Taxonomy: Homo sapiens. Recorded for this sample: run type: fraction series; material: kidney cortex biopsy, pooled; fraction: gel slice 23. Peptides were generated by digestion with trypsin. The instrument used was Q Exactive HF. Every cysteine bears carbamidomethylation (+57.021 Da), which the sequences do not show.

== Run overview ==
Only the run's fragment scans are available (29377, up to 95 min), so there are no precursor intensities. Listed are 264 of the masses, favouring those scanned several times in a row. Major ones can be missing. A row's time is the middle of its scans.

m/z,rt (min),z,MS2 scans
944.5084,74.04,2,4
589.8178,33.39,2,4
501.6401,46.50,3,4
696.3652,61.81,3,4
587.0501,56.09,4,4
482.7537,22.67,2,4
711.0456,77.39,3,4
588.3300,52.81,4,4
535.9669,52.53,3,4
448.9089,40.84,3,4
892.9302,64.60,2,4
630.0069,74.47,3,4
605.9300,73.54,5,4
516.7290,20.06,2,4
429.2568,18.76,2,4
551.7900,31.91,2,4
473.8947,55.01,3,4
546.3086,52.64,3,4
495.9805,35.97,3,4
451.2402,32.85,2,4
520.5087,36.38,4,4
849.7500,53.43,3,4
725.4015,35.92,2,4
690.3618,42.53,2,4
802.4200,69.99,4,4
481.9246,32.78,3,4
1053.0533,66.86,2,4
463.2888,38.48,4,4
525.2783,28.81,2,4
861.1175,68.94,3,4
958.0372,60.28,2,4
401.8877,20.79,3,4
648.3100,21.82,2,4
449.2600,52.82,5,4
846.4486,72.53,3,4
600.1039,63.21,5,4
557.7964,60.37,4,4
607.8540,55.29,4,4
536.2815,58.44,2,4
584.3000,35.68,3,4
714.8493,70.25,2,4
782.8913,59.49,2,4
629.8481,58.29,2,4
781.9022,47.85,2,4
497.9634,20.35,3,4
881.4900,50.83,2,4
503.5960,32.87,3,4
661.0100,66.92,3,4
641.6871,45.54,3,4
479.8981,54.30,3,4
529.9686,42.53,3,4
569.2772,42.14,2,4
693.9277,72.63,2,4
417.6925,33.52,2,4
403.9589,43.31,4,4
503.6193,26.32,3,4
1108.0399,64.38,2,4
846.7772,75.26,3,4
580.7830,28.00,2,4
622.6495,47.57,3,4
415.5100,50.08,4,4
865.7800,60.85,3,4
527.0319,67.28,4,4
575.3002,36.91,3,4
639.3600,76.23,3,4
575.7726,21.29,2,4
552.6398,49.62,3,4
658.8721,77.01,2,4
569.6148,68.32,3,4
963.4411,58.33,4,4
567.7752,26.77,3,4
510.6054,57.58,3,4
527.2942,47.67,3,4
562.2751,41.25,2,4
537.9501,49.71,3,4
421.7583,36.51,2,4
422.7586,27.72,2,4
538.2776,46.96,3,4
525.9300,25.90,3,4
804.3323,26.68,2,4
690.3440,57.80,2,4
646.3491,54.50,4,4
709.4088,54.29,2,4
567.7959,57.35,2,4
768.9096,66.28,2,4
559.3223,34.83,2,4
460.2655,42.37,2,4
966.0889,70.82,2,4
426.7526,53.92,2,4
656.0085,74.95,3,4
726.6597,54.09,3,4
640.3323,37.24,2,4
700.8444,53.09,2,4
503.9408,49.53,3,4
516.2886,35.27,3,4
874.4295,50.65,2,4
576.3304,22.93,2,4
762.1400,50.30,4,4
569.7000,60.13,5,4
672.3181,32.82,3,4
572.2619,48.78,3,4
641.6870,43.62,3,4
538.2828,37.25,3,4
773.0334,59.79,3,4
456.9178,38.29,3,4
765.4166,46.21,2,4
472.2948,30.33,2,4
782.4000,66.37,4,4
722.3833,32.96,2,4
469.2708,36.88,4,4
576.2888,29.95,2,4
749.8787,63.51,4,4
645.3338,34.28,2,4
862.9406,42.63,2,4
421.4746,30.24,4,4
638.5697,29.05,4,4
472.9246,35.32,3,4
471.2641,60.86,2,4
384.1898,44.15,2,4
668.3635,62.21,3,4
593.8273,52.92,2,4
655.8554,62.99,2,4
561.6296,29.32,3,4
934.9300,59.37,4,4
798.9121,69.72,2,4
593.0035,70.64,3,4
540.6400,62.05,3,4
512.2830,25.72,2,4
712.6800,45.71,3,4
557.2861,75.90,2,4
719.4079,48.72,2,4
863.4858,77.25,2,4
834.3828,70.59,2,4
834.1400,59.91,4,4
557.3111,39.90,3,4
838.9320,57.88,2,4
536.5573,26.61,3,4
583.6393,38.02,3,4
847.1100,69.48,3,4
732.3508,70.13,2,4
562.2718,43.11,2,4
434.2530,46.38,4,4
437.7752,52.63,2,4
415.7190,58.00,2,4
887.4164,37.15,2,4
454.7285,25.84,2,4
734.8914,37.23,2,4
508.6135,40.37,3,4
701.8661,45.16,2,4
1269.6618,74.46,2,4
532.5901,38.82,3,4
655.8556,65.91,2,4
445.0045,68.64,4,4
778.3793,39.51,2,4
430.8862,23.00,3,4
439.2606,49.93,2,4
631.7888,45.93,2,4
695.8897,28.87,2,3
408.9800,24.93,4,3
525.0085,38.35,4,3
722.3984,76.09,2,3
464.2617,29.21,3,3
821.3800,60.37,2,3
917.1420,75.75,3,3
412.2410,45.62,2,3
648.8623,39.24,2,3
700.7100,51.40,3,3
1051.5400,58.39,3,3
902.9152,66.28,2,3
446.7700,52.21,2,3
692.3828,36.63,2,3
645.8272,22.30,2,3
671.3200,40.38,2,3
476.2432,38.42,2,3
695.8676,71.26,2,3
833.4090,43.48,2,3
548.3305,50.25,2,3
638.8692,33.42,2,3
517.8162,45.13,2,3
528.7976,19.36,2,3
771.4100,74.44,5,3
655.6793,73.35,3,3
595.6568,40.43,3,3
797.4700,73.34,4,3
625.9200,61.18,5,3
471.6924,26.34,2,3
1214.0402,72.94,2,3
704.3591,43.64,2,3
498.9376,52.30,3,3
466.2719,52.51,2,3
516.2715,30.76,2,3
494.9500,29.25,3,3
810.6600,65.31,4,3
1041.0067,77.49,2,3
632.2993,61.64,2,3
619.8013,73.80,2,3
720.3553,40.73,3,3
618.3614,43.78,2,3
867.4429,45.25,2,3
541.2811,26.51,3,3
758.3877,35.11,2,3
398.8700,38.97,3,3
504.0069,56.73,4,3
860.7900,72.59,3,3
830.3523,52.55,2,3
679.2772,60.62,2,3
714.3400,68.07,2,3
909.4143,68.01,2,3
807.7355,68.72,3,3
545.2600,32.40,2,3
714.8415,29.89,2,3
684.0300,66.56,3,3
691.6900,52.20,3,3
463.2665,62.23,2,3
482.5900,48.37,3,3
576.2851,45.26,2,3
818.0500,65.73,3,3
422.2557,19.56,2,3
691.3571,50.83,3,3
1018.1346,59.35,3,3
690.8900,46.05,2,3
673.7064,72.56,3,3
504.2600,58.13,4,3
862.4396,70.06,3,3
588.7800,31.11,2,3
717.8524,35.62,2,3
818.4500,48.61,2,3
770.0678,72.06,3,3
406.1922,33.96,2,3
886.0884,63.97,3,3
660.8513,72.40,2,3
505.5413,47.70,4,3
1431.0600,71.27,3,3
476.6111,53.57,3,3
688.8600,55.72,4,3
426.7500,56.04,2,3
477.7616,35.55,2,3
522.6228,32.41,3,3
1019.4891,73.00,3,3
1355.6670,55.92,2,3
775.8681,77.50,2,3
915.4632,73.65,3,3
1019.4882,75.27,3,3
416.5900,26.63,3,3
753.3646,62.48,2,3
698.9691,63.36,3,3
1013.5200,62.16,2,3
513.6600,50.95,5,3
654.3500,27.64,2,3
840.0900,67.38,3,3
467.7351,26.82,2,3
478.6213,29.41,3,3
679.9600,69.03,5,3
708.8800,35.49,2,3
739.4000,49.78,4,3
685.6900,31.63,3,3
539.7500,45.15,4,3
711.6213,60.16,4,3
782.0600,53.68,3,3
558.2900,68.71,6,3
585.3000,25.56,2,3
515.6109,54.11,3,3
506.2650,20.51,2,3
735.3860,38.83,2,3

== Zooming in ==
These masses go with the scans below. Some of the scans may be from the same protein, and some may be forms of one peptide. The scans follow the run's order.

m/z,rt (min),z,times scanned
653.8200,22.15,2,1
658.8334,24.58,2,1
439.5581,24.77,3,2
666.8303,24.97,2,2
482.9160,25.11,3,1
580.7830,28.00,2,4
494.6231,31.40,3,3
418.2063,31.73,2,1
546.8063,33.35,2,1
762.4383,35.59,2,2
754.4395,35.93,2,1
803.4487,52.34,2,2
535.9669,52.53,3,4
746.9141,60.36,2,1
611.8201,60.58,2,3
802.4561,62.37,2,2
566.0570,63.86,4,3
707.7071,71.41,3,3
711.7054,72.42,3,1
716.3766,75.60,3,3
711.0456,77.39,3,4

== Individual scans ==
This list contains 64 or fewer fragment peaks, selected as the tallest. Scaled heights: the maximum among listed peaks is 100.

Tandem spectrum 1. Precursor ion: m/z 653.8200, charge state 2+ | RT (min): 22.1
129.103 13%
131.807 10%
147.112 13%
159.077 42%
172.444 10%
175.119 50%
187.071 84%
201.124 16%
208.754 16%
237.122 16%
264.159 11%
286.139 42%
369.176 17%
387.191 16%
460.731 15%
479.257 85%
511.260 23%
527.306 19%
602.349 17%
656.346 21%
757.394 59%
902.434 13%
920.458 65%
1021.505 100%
Assigned peaks:
175.119  y1 +R
527.306  y4 +H(ox)AK
656.346  y5 +E
757.394  y6 +T
920.458  y7 +Y
460.731  y7++
1021.505  y8 +T
511.260  y8++
187.071  b2 +DA
286.139  b3 +V
387.191  b4 +T
369.176  b4-H2O
159.077  a2
201.124  internal VT
ID: DAVTYTEH(ox)AKR (0.70)
Source protein: Histone H4 (H4C1, P62805), if the peptide is right

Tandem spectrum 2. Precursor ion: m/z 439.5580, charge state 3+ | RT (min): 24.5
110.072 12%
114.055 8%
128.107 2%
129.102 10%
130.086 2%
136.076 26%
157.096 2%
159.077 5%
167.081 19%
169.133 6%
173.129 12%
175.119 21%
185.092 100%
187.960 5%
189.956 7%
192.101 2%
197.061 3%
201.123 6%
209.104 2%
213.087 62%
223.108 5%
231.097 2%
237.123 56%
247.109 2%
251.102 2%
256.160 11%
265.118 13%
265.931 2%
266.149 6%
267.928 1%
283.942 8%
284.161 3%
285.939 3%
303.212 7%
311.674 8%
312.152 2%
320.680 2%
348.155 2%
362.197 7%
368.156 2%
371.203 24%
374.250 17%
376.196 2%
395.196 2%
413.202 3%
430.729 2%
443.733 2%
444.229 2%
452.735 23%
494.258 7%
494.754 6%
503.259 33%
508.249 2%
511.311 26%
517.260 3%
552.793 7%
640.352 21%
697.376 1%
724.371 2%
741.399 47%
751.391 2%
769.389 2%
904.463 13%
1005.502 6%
Assigned peaks:
175.119  y1 +R
303.212  y2 +K
374.250  y3 +A
511.311  y4 +H
256.160  y4++
640.352  y5 +E
320.680  y5++
741.399  y6 +T
371.203  y6++
904.463  y7 +Y
452.735  y7++
1005.502  y8 +T
503.259  y8++
552.793  y9++ +V
213.087  b2 +(+26)-DA
312.152  b3 +V
413.202  b4 +T
311.674  y5-H2O++
724.371  y6-NH3
362.197  y6-H2O++
443.733  y7-H2O++
494.258  y8-H2O++
395.196  b4-H2O
114.055  a1
185.092  a2
284.161  a3
173.129  internal VT-CO
201.123  internal VT
209.104  internal HA
231.097  internal TE
237.123  internal TY-CO
247.109  internal TY-H2O
265.118  internal TY
368.156  internal TEH
110.072  immonium H
136.076  immonium Y
ID: (+26)-DAVTYTEHAKR (0.85)
Source protein: Histone H4 (H4C1, P62805)

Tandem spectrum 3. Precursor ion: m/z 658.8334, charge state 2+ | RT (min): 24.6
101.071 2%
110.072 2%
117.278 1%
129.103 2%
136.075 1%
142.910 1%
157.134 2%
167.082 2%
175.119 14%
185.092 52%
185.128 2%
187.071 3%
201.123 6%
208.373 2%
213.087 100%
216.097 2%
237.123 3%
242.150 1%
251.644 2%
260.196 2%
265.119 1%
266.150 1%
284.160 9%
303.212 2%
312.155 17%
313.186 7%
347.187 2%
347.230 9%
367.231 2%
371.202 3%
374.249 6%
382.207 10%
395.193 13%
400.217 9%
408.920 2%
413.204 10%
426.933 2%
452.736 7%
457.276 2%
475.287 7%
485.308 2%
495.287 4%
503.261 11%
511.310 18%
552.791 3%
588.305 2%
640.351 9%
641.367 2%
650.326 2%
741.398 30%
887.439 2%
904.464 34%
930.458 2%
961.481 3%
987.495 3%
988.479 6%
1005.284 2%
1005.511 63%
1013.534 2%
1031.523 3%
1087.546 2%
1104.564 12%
Same neutral mass as scan 2, at another charge and at about the same time. Recurring here: scan 2's y5, y6, y6++, y7, y7++, y8, y8++ and y9++.
Assigned peaks:
175.119  y1 +R
303.212  y2 +K
374.249  y3 +A
511.310  y4 +H
640.351  y5 +E
741.398  y6 +T
371.202  y6++
904.464  y7 +Y
452.736  y7++
1005.511  y8 +T
503.261  y8++
1104.564  y9 +V
552.791  y9++
588.305  y10++ +A
213.087  b2 +(+26)-DA
312.155  b3 +V
413.204  b4 +T
887.439  y7-NH3
987.495  y8-H2O
988.479  y8-NH3
1087.546  y9-NH3
395.193  b4-H2O
185.092  a2
284.160  a3
650.326  p-NH3++
201.123  internal VT
237.123  internal TY-CO
265.119  internal TY
110.072  immonium H
136.075  immonium Y
ID: (+26)-DAVTYTEHAKR (0.90)
Source protein: Histone H4 (H4C1, P62805)

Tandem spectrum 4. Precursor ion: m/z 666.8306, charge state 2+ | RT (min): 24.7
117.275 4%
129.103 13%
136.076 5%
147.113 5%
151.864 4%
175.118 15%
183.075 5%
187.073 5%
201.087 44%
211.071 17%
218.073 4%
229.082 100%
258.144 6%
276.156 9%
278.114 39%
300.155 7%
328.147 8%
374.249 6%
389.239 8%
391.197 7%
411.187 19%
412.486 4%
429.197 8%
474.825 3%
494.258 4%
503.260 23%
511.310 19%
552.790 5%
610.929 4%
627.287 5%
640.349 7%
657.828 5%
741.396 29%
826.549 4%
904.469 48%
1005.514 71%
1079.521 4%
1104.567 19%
Relative to scan 3, the neutral mass is about 15.99 Da heavier. Shared peaks include scan 3's y4, y5, y6, y7, y8, y8++, y9 and y9++. Moved by the same mass: scan 3's b2 to 229.082, b3 to 328.147, b4 to 429.197.
Assigned peaks:
175.118  y1 +R
374.249  y3 +AK
511.310  y4 +H
640.349  y5 +E
741.396  y6 +T
904.469  y7 +Y
1005.514  y8 +T
503.260  y8++
1104.567  y9 +V
552.790  y9++
229.082  b2 +(ac)-DA
328.147  b3 +V
429.197  b4 +T
494.258  y8-H2O++
211.071  b2-H2O
411.187  b4-H2O
201.087  a2
300.155  a3
657.828  p-H2O++
136.076  immonium Y
ID: (ac)-DAVTYTEHAKR (0.75)
Source protein: Histone H4 (H4C1, P62805), if the peptide is right

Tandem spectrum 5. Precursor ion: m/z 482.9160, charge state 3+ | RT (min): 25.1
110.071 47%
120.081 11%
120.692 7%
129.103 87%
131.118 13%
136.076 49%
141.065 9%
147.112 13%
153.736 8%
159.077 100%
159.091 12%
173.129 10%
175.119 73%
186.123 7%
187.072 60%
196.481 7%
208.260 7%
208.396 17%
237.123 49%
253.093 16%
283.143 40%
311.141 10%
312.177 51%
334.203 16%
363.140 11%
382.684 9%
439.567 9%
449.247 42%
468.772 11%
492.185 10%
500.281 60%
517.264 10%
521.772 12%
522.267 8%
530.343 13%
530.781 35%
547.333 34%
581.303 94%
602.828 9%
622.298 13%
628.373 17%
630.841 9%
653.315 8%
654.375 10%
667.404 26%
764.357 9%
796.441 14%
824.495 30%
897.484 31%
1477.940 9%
Assigned peaks:
147.112  y1 +K
530.343  y4 +AK(fo)R
667.404  y5 +H
334.203  y5++
796.441  y6 +E
897.484  y7 +T
449.247  y7++
530.781  y8++ +Y
581.303  y9++ +T
630.841  y10++ +V
187.072  b2 +DA
129.103  y1-H2O
521.772  y8-H2O++
522.267  y8-NH3++
159.077  a2
110.071  immonium H
136.076  immonium Y
ID: DAVTYTEHAK(fo)RK (0.85)
Source protein: Histone H4 (H4C1, P62805)

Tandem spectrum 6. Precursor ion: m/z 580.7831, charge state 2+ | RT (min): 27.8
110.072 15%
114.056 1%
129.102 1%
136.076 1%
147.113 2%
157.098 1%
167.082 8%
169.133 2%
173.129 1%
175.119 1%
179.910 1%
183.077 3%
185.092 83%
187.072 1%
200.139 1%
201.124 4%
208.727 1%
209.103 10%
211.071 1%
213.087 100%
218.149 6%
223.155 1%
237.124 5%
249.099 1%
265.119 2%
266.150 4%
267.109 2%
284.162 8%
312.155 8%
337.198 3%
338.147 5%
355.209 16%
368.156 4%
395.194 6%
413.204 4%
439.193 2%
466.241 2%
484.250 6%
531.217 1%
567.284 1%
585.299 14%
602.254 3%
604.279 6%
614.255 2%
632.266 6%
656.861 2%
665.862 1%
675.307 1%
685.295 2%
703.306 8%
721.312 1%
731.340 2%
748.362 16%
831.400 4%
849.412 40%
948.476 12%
Compared with scan 2, this peptide measures about 156.10 Da lighter. Recurring here: that scan's b2, b3 and b4. Moved by the same mass: that scan's y2 to 147.113 (y1 here), y3 to 218.149 (y2 here), y4 to 355.209 (y3 here), y5 to 484.250 (y4 here), y6 to 585.299 (y5 here).
Assigned peaks:
147.113  y1 +K
218.149  y2 +A
355.209  y3 +H
484.250  y4 +E
585.299  y5 +T
748.362  y6 +Y
849.412  y7 +T
948.476  y8 +V
213.087  b2 +(+26)-DA
312.155  b3 +V
413.204  b4 +T
129.102  y1-H2O
200.139  y2-H2O
201.124  y2-NH3
337.198  y3-H2O
466.241  y4-H2O
567.284  y5-H2O
731.340  y6-NH3
831.400  y7-H2O
395.194  b4-H2O
114.056  a1
185.092  a2
284.162  a3
209.103  internal HA
237.124  internal TY-CO
249.099  internal EH-H2O
265.119  internal TY
267.109  internal EH
338.147  internal EHA
368.156  internal TEH
439.193  internal TEHA
531.217  internal YTEH
110.072  immonium H
136.076  immonium Y
ID: (+26)-DAVTYTEHAK (0.90)
Source protein: Histone H4 (H4C1, P62805)

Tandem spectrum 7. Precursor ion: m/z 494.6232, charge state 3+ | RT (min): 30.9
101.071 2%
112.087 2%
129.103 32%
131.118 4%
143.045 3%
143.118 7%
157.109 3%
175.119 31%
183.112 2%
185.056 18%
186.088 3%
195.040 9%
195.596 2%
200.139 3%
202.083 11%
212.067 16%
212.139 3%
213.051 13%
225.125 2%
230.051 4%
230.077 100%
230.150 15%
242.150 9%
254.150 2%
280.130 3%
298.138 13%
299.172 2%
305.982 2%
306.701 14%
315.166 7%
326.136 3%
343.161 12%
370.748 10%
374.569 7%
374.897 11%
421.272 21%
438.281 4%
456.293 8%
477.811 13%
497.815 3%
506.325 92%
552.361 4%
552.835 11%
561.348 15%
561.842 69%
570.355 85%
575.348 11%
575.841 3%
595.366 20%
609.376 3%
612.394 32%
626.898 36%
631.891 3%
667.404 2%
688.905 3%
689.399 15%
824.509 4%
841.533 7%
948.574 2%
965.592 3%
Assigned peaks:
175.119  y1 +R
612.394  y5
306.701  y5++
370.748  y6++ +K
841.533  y7 +T
421.272  y7++
477.811  y8++ +I
506.325  y9++ +G
570.355  y10++ +Q
626.898  y11++ +I
230.077  b2 +DN
343.161  b3 +I
157.109  y1-H2O
595.366  y5-NH3
824.509  y7-NH3
497.815  y9-NH3++
561.348  y10-H2O++
561.842  y10-NH3++
212.067  b2-H2O
213.051  b2-NH3
326.136  b3-NH3
202.083  a2
315.166  a3
186.088  internal QG
212.139  internal TK-H2O
230.150  internal TK
242.150  internal IQ
299.172  internal IQG
438.281  internal PAIR
101.071  immonium Q
112.087  immonium R-NH3
ID: DNIQGITKPAIRR (0.99)
Source protein: Histone H4 (H4C1, P62805)

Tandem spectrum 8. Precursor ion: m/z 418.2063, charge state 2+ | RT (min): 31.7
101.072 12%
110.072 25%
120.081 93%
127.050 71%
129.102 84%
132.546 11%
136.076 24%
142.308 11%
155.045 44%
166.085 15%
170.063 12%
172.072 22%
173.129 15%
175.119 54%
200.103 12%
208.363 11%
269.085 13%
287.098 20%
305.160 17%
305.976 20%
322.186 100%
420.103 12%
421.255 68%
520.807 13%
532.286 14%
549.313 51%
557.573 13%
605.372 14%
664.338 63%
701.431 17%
Assigned peaks:
166.085  y1 +F
322.186  y2 +R
421.255  y3 +V
549.313  y4 +Q
664.338  y5 +D
172.072  b2 +GN
287.098  b3 +D
305.160  y2-NH3
532.286  y4-NH3
155.045  b2-NH3
269.085  b3-H2O
101.072  immonium Q
120.081  immonium F
ID: GNDQVRF (0.99)
Source protein: Argininosuccinate synthase (ASS1, P00966)

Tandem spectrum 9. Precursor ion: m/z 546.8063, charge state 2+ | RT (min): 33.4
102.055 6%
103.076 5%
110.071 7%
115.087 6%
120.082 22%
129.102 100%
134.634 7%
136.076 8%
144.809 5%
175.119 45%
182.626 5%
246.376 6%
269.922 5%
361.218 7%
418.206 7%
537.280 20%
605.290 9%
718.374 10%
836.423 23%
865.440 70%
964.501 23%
Assigned peaks:
175.119  y1 +R
361.218  y3 +VS
605.290  y5 +ED
718.374  y6 +I
865.440  y7 +F
964.501  y8 +V
102.055  immonium E
120.082  immonium F
ID: KVFIEDVSR (0.99)
Source protein: Argininosuccinate synthase (ASS1, P00966)

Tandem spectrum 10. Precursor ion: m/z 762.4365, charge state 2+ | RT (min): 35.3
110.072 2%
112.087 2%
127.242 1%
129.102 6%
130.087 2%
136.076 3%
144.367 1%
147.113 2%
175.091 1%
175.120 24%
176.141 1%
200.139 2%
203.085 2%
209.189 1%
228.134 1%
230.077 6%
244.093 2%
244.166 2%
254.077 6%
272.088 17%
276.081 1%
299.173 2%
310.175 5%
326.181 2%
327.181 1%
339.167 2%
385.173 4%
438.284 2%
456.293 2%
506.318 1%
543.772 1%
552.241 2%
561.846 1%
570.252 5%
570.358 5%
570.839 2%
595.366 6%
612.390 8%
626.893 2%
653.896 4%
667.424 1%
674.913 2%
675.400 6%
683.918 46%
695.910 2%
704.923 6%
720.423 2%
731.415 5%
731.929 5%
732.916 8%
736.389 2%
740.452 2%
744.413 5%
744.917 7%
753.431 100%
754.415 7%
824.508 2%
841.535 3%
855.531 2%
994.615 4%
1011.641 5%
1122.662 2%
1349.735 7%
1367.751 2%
Against scan 7, the neutral mass is about 42.01 Da heavier. Recurring here: that scan's y1, y5, y7, y9++, y10++ and y11++. Shifted by that mass: that scan's b2 to 272.088, b3 to 385.173.
Assigned peaks:
175.120  y1 +R
612.390  y5
841.535  y7 +TK
1011.641  y9 +GI
506.318  y9++
570.358  y10++ +Q
626.893  y11++ +I
683.918  y12++ +N
272.088  b2 +(ac)-DN
385.173  b3 +I
570.252  b5 +QG
1349.735  b12
595.366  y5-NH3
824.508  y7-NH3
994.615  y9-NH3
1122.662  y10-NH3
561.846  y10-NH3++
674.913  y12-H2O++
675.400  y12-NH3++
254.077  b2-H2O
552.241  b5-H2O
244.093  a2
753.431  p-H2O++
200.139  internal NI-CO
228.134  internal NI
299.173  internal IQG
438.284  internal PAIR
112.087  immonium R-NH3
ID: (ac)-DNIQGITKPAIRR (0.85)
Source protein: Histone H4 (H4C1, P62805)

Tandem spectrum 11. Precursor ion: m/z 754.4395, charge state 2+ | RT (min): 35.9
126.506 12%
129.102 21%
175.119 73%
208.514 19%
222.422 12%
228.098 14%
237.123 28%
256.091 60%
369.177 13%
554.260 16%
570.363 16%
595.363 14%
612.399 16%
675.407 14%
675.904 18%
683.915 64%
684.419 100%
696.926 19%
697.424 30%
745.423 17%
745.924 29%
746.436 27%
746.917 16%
Relative to scan 7, the neutral mass is about 26.02 Da heavier. Recurring here: scan 7's y1, y5 and y10++. Shifted by that mass: that scan's b2 to 256.091, b3 to 369.177.
Assigned peaks:
175.119  y1 +R
612.399  y5
570.363  y10++
683.915  y12++ +NI
256.091  b2 +(+26)-DN
369.177  b3 +I
554.260  b5 +QG
595.363  y5-NH3
675.407  y12-NH3++
228.098  a2
745.423  p-H2O++
745.924  p-NH3++
675.904  y12-NH3++ 13C
684.419  y12++ 13C
ID: (+26)-DNIQGITKPAIRR (0.90)
Source protein: Histone H4 (H4C1, P62805)

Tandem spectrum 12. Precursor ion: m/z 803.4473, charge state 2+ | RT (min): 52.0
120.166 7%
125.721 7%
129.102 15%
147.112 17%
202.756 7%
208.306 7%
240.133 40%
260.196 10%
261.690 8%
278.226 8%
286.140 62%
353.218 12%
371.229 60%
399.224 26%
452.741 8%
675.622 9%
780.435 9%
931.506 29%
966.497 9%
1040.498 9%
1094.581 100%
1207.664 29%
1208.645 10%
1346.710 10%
Assigned peaks:
147.112  y1 +K
260.196  y2 +L
1094.581  y9
1207.664  y10 +I
286.140  b3 +(fo)-ISG
399.224  b4 +L
129.102  y1-H2O
371.229  a4
ID: (fo)-ISGLIYEETRGVLK (0.25); or IS(fo)GLIYEETRGVLK (0.10)
Source protein: Histone H4 (H4C1, P62805), if the peptide is right

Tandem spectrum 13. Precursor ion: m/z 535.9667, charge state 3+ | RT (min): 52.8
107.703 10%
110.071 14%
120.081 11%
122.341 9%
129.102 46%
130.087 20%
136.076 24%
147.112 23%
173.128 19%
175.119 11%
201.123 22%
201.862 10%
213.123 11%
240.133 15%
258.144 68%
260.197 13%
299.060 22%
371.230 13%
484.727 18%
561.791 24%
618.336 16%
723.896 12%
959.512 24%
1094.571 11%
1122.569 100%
Assigned peaks:
147.112  y1 +K
260.197  y2 +L
959.512  y8
1122.569  y9 +Y
561.791  y9++
618.336  y10++ +I
201.123  b2 +IS
258.144  b3 +G
371.230  b4 +L
129.102  y1-H2O
130.087  y1-NH3
240.133  b3-H2O
173.128  a2
136.076  immonium Y
ID: ISGLIYEET(fo)RGVLK (0.80)
Source protein: Histone H4 (H4C1, P62805), if the peptide is right

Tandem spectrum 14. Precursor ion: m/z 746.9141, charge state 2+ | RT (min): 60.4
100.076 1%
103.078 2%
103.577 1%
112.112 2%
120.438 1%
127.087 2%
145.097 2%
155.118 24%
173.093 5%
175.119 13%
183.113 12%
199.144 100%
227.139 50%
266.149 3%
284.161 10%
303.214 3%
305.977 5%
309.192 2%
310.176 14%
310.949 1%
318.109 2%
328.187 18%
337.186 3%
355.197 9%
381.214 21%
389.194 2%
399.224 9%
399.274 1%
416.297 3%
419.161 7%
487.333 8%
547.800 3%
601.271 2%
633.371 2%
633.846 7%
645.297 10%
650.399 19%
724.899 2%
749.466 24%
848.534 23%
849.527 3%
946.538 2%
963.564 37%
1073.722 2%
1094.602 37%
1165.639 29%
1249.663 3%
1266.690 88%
Assigned peaks:
175.119  y1 +R
303.214  y2 +K
416.297  y3 +L
487.333  y4 +A
650.399  y5 +Y
749.466  y6 +V
848.534  y7 +V
963.564  y8 +D
1094.602  y9 +M
547.800  y9++
1165.639  y10 +A
1266.690  y11 +T
633.846  y11++
227.139  b2 +(+26)-TV
328.187  b3 +T
399.224  b4 +A
645.297  b6 +MD
399.274  y3-NH3
633.371  y5-NH3
946.538  y8-NH3
1249.663  y11-NH3
310.176  b3-H2O
381.214  b4-H2O
100.076  a1
199.144  a2
145.097  internal TA-CO
173.093  internal TA
318.109  internal AMD
419.161  internal TAMD
ID: (+26)-TVTAMDVVYALKR (0.70)
Source protein: Histone H4 (H4C1, P62805), if the peptide is right

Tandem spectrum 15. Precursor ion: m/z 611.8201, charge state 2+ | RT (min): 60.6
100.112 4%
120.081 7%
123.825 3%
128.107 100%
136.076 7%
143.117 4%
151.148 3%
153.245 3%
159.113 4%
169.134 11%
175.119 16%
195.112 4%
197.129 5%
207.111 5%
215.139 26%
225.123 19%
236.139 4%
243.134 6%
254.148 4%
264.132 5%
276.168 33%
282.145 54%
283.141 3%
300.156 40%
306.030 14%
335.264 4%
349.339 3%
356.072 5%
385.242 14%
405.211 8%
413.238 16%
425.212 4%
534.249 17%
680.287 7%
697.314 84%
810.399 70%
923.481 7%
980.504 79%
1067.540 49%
Assigned peaks:
175.119  y1 +R
276.168  y2 +T
405.211  y3 +E
534.249  y4 +E
697.314  y5 +Y
810.399  y6 +I
923.481  y7 +L
980.504  y8 +G
1067.540  y9 +S
243.134  b2 +(ac)-IS
300.156  b3 +G
413.238  b4 +L
680.287  y5-NH3
225.123  b2-H2O
282.145  b3-H2O
128.107  a1
215.139  a2
385.242  a4
136.076  immonium Y
ID: (ac)-ISGLIYEETR (0.90)
Source protein: Histone H4 (H4C1, P62805)

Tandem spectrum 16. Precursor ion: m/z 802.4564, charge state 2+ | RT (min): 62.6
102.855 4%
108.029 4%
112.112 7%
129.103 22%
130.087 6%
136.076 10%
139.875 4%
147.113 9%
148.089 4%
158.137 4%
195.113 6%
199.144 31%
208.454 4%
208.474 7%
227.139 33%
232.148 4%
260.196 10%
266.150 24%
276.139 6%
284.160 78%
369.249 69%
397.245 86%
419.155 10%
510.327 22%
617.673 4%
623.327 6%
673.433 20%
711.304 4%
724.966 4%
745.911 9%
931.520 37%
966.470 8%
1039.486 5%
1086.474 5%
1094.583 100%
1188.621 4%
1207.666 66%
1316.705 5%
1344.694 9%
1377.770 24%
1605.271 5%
Assigned peaks:
147.113  y1 +K
260.196  y2 +L
673.433  y6
931.520  y8 +EE
1094.583  y9 +Y
1207.666  y10 +I
1377.770  y12 +GL
227.139  b2 +(+26)-IS
284.160  b3 +G
397.245  b4 +L
510.327  b5 +I
1188.621  b10
623.327  b11++ +G
129.103  y1-H2O
130.087  y1-NH3
266.150  b3-H2O
112.112  a1
199.144  a2
369.249  a4
136.076  immonium Y
ID: (+26)-ISGLIYEETRGVLK (0.70)
Source protein: Histone H4 (H4C1, P62805), if the peptide is right

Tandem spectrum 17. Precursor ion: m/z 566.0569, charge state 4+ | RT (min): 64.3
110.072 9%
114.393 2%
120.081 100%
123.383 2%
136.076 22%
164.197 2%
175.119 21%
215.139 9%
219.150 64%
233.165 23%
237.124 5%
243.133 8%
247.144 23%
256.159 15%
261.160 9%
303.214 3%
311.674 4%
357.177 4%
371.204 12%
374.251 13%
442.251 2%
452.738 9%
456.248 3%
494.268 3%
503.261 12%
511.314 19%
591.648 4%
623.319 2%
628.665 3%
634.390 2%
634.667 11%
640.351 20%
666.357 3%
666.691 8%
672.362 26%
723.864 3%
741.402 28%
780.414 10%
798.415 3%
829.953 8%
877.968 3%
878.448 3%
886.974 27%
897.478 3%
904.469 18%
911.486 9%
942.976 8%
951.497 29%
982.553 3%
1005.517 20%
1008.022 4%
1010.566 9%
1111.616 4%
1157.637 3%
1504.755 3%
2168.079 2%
Against scan 3, this peptide measures about 944.55 Da heavier. Shared peaks include scan 3's y4, y5, y6, y6++, y7, y7++, y8 and y8++. Moved by the same mass: that scan's b2 to 1157.637 (b10 here).
Assigned peaks:
175.119  y1 +R
303.214  y2 +K
374.251  y3 +A
511.314  y4 +H
256.159  y4++
640.351  y5 +E
741.402  y6 +T
371.204  y6++
904.469  y7 +Y
452.738  y7++
1005.517  y8 +T
503.261  y8++
780.414  y13++
829.953  y14++ +V
886.974  y15++ +N
591.648  y15+++
951.497  y16++ +E
634.667  y16+++
672.362  y17+++ +L
247.144  b2 +VF
1157.637  b10
623.319  y5-NH3
311.674  y5-H2O++
877.968  y15-H2O++
942.976  y16-NH3++
219.150  a2
215.139  internal LE-CO
233.165  internal FL-CO
243.133  internal LE
261.160  internal FL
357.177  internal LEN
456.248  internal LENV
110.072  immonium H
120.081  immonium F
136.076  immonium Y
ID: VFLENVIRDAVTYTEHAKR (0.99)
Source protein: Histone H4 (H4C1, P62805)

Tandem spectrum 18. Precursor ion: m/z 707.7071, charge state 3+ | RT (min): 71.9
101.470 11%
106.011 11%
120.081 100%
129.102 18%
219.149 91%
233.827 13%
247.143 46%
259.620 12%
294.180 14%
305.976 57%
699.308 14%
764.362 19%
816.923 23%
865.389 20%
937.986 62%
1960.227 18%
Assigned peaks:
764.362  y6
865.389  y7 +T
816.923  y14++
937.986  y16++ +LE
247.143  b2 +VF
129.102  y1-H2O
219.149  a2
120.081  immonium F
ID: VFLENVIRDAVTYTEH(ox)AK (0.35)
Source protein: Histone H4 (H4C1, P62805), if the peptide is right

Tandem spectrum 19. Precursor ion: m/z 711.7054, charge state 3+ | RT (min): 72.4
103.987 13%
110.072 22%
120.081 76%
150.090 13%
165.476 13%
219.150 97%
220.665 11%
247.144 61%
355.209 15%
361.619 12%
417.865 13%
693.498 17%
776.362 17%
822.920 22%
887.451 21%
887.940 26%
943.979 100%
Assigned peaks:
355.209  y3 +HAK
776.362  y6 +YT(fo)E
822.920  y14++
887.451  y15++ +E
943.979  y16++ +L
247.144  b2 +VF
219.150  a2
110.072  immonium H
120.081  immonium F
ID: VFLENVIRDAVTYT(fo)EHAK (0.30); or VFLENVIRDAVT(fo)YTEHAK (0.05)
Source protein: Histone H4 (H4C1, P62805), if the peptide is right

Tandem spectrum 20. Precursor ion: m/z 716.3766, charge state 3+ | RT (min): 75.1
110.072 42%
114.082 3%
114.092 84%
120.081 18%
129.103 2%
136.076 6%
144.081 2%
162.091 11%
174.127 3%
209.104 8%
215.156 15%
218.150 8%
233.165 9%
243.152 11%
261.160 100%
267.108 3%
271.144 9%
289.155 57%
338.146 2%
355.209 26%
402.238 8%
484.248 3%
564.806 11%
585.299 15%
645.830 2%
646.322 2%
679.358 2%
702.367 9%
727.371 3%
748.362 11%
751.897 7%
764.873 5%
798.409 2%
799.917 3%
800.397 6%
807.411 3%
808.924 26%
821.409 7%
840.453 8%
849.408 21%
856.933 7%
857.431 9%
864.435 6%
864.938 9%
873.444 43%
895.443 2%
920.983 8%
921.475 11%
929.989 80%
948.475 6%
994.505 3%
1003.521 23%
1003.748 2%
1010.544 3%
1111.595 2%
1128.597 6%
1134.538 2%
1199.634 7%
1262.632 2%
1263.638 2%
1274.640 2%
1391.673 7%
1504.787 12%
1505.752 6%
Against scan 6, the neutral mass is about 986.56 Da heavier. Recurring here: that scan's y2, y3, y4, y5, y6, y7 and y8. Moved by the same mass: scan 6's b2 to 1199.634 (b10 here).
Assigned peaks:
218.150  y2 +AK
355.209  y3 +H
484.248  y4 +E
585.299  y5 +T
748.362  y6 +Y
849.408  y7 +T
948.475  y8 +V
1134.538  y10 +DA
645.830  y11++ +R
702.367  y12++ +I
751.897  y13++ +V
808.924  y14++ +N
873.444  y15++ +E
929.989  y16++ +L
1003.521  y17++ +F
289.155  b2 +(ac)-VF
402.238  b3 +L
1128.597  b9
564.806  b9++
1199.634  b10 +A
129.103  y1-H2O
799.917  y14-H2O++
864.435  y15-H2O++
864.938  y15-NH3++
920.983  y16-H2O++
921.475  y16-NH3++
994.505  y17-H2O++
271.144  b2-H2O
727.371  b6-NH3
840.453  b7-NH3
114.092  a1
261.160  a2
209.104  internal HA
267.108  internal EH
338.146  internal EHA
110.072  immonium H
120.081  immonium F
136.076  immonium Y
ID: (ac)-VFLENVIRDAVTYTEHAK (0.75)
Source protein: Histone H4 (H4C1, P62805), if the peptide is right

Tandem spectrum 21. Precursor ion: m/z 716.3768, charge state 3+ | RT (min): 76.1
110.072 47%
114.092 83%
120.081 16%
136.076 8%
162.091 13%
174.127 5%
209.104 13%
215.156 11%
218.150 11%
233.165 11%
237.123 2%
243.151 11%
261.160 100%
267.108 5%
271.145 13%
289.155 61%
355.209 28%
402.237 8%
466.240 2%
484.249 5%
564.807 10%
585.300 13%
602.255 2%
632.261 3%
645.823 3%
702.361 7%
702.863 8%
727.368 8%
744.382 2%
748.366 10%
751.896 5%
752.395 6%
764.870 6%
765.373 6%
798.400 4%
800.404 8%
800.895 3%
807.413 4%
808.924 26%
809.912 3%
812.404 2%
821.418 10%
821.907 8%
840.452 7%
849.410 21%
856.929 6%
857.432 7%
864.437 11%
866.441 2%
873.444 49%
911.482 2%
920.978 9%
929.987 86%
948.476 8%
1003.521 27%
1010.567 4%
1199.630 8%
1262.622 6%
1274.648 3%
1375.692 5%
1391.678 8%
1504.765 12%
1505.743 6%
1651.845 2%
Relative to scan 6, this peptide measures about 986.56 Da heavier. Recurring here: scan 6's y2, y3, y4, y5, y6, y7 and y8. Shifted by that mass: scan 6's b2 to 1199.630 (b10 here).
Assigned peaks:
218.150  y2 +AK
355.209  y3 +H
484.249  y4 +E
585.300  y5 +T
748.366  y6 +Y
849.410  y7 +T
948.476  y8 +V
645.823  y11++ +RDA
702.361  y12++ +I
751.896  y13++ +V
808.924  y14++ +N
873.444  y15++ +E
929.987  y16++ +L
1003.521  y17++ +F
289.155  b2 +(ac)-VF
402.237  b3 +L
564.807  b9++
1199.630  b10 +A
466.240  y4-H2O
800.404  y14-NH3++
864.437  y15-H2O++
920.978  y16-H2O++
271.145  b2-H2O
727.368  b6-NH3
840.452  b7-NH3
114.092  a1
261.160  a2
209.104  internal HA
267.108  internal EH
110.072  immonium H
120.081  immonium F
136.076  immonium Y
702.863  y12++ 13C
752.395  y13++ 13C
ID: (ac)-VFLENVIRDAVTYTEHAK (0.70)
Source protein: Histone H4 (H4C1, P62805), if the peptide is right

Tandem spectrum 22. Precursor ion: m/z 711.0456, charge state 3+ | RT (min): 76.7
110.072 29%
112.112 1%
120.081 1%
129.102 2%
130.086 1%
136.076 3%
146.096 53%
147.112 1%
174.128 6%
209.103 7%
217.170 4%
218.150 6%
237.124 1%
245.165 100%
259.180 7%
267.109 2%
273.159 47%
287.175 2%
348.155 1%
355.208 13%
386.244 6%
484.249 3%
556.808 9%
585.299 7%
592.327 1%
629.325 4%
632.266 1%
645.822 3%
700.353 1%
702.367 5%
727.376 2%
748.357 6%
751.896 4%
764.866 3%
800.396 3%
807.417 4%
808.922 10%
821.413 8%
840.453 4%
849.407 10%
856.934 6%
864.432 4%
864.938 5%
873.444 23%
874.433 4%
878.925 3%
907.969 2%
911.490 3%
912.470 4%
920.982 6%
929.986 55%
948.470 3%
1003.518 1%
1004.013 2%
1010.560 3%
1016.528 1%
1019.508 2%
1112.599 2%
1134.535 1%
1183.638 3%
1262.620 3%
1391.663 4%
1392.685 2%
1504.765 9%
Against scan 6, the neutral mass is about 970.56 Da heavier. The peaks in common include scan 6's y1, y2, y3, y4, y5, y6, y7 and y8. Shifted by that mass: scan 6's b2 to 1183.638 (b10 here).
Assigned peaks:
147.112  y1 +K
218.150  y2 +A
355.208  y3 +H
484.249  y4 +E
585.299  y5 +T
748.357  y6 +Y
849.407  y7 +T
948.470  y8 +V
1019.508  y9 +A
1134.535  y10 +D
645.822  y11++ +R
702.367  y12++ +I
751.896  y13++ +V
808.922  y14++ +N
873.444  y15++ +E
929.986  y16++ +L
1003.518  y17++ +F
273.159  b2 +(+26)-VF
386.244  b3 +L
629.325  b5 +EN
1112.599  b9
556.808  b9++
1183.638  b10 +A
592.327  b10++
129.102  y1-H2O
130.086  y1-NH3
800.396  y14-NH3++
864.432  y15-H2O++
864.938  y15-NH3++
920.982  y16-H2O++
245.165  a2
209.103  internal HA
267.109  internal EH
110.072  immonium H
120.081  immonium F
136.076  immonium Y
1004.013  y17++ 13C
ID: (+26)-VFLENVIRDAVTYTEHAK (0.80)
Source protein: Histone H4 (H4C1, P62805), if the peptide is right

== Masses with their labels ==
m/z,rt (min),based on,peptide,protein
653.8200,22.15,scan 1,DAVTYTEH(ox)AKR (uncertain),"H4C1, if the peptide is right"
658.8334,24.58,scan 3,(+26)-DAVTYTEHAKR,H4C1
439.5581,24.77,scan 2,(+26)-DAVTYTEHAKR,H4C1
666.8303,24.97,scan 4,(ac)-DAVTYTEHAKR (uncertain),"H4C1, if the peptide is right"
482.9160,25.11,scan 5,DAVTYTEHAK(fo)RK,H4C1
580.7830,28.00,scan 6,(+26)-DAVTYTEHAK,H4C1
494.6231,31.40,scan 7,DNIQGITKPAIRR,H4C1
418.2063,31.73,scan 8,GNDQVRF,ASS1
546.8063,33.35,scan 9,KVFIEDVSR,ASS1
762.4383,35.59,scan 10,(ac)-DNIQGITKPAIRR,H4C1
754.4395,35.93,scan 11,(+26)-DNIQGITKPAIRR,H4C1
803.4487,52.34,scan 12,(fo)-ISGLIYEETRGVLK (only a guess),"H4C1, if the peptide is right"
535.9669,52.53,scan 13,ISGLIYEET(fo)RGVLK (uncertain),"H4C1, if the peptide is right"
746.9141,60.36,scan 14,(+26)-TVTAMDVVYALKR (uncertain),"H4C1, if the peptide is right"
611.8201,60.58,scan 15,(ac)-ISGLIYEETR,H4C1
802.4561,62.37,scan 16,(+26)-ISGLIYEETRGVLK (uncertain),"H4C1, if the peptide is right"
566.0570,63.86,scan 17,VFLENVIRDAVTYTEHAKR,H4C1
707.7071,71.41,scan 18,VFLENVIRDAVTYTEH(ox)AK (only a guess),"H4C1, if the peptide is right"
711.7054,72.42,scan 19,VFLENVIRDAVTYT(fo)EHAK (only a guess),"H4C1, if the peptide is right"
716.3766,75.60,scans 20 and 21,(ac)-VFLENVIRDAVTYTEHAK (uncertain),"H4C1, if the peptide is right"
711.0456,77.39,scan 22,(+26)-VFLENVIRDAVTYTEHAK (uncertain),"H4C1, if the peptide is right"

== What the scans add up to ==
- Scans 2, 3, 5, 6, 7, 10, 11, 15 and 17: 6 peptides of Histone H4 (H4C1, P62805). These scans cover residues 25-37, 47-56 and 61-80 of its 103 residues. Scans 1, 4, 12, 13, 14, 16, 18, 19, 20, 21 and 22 may belong here too.
- Scans 8 and 9: 2 peptides of Argininosuccinate synthase (ASS1, P00966). These scans cover residues 58-66 and 122-128 of its 412 residues.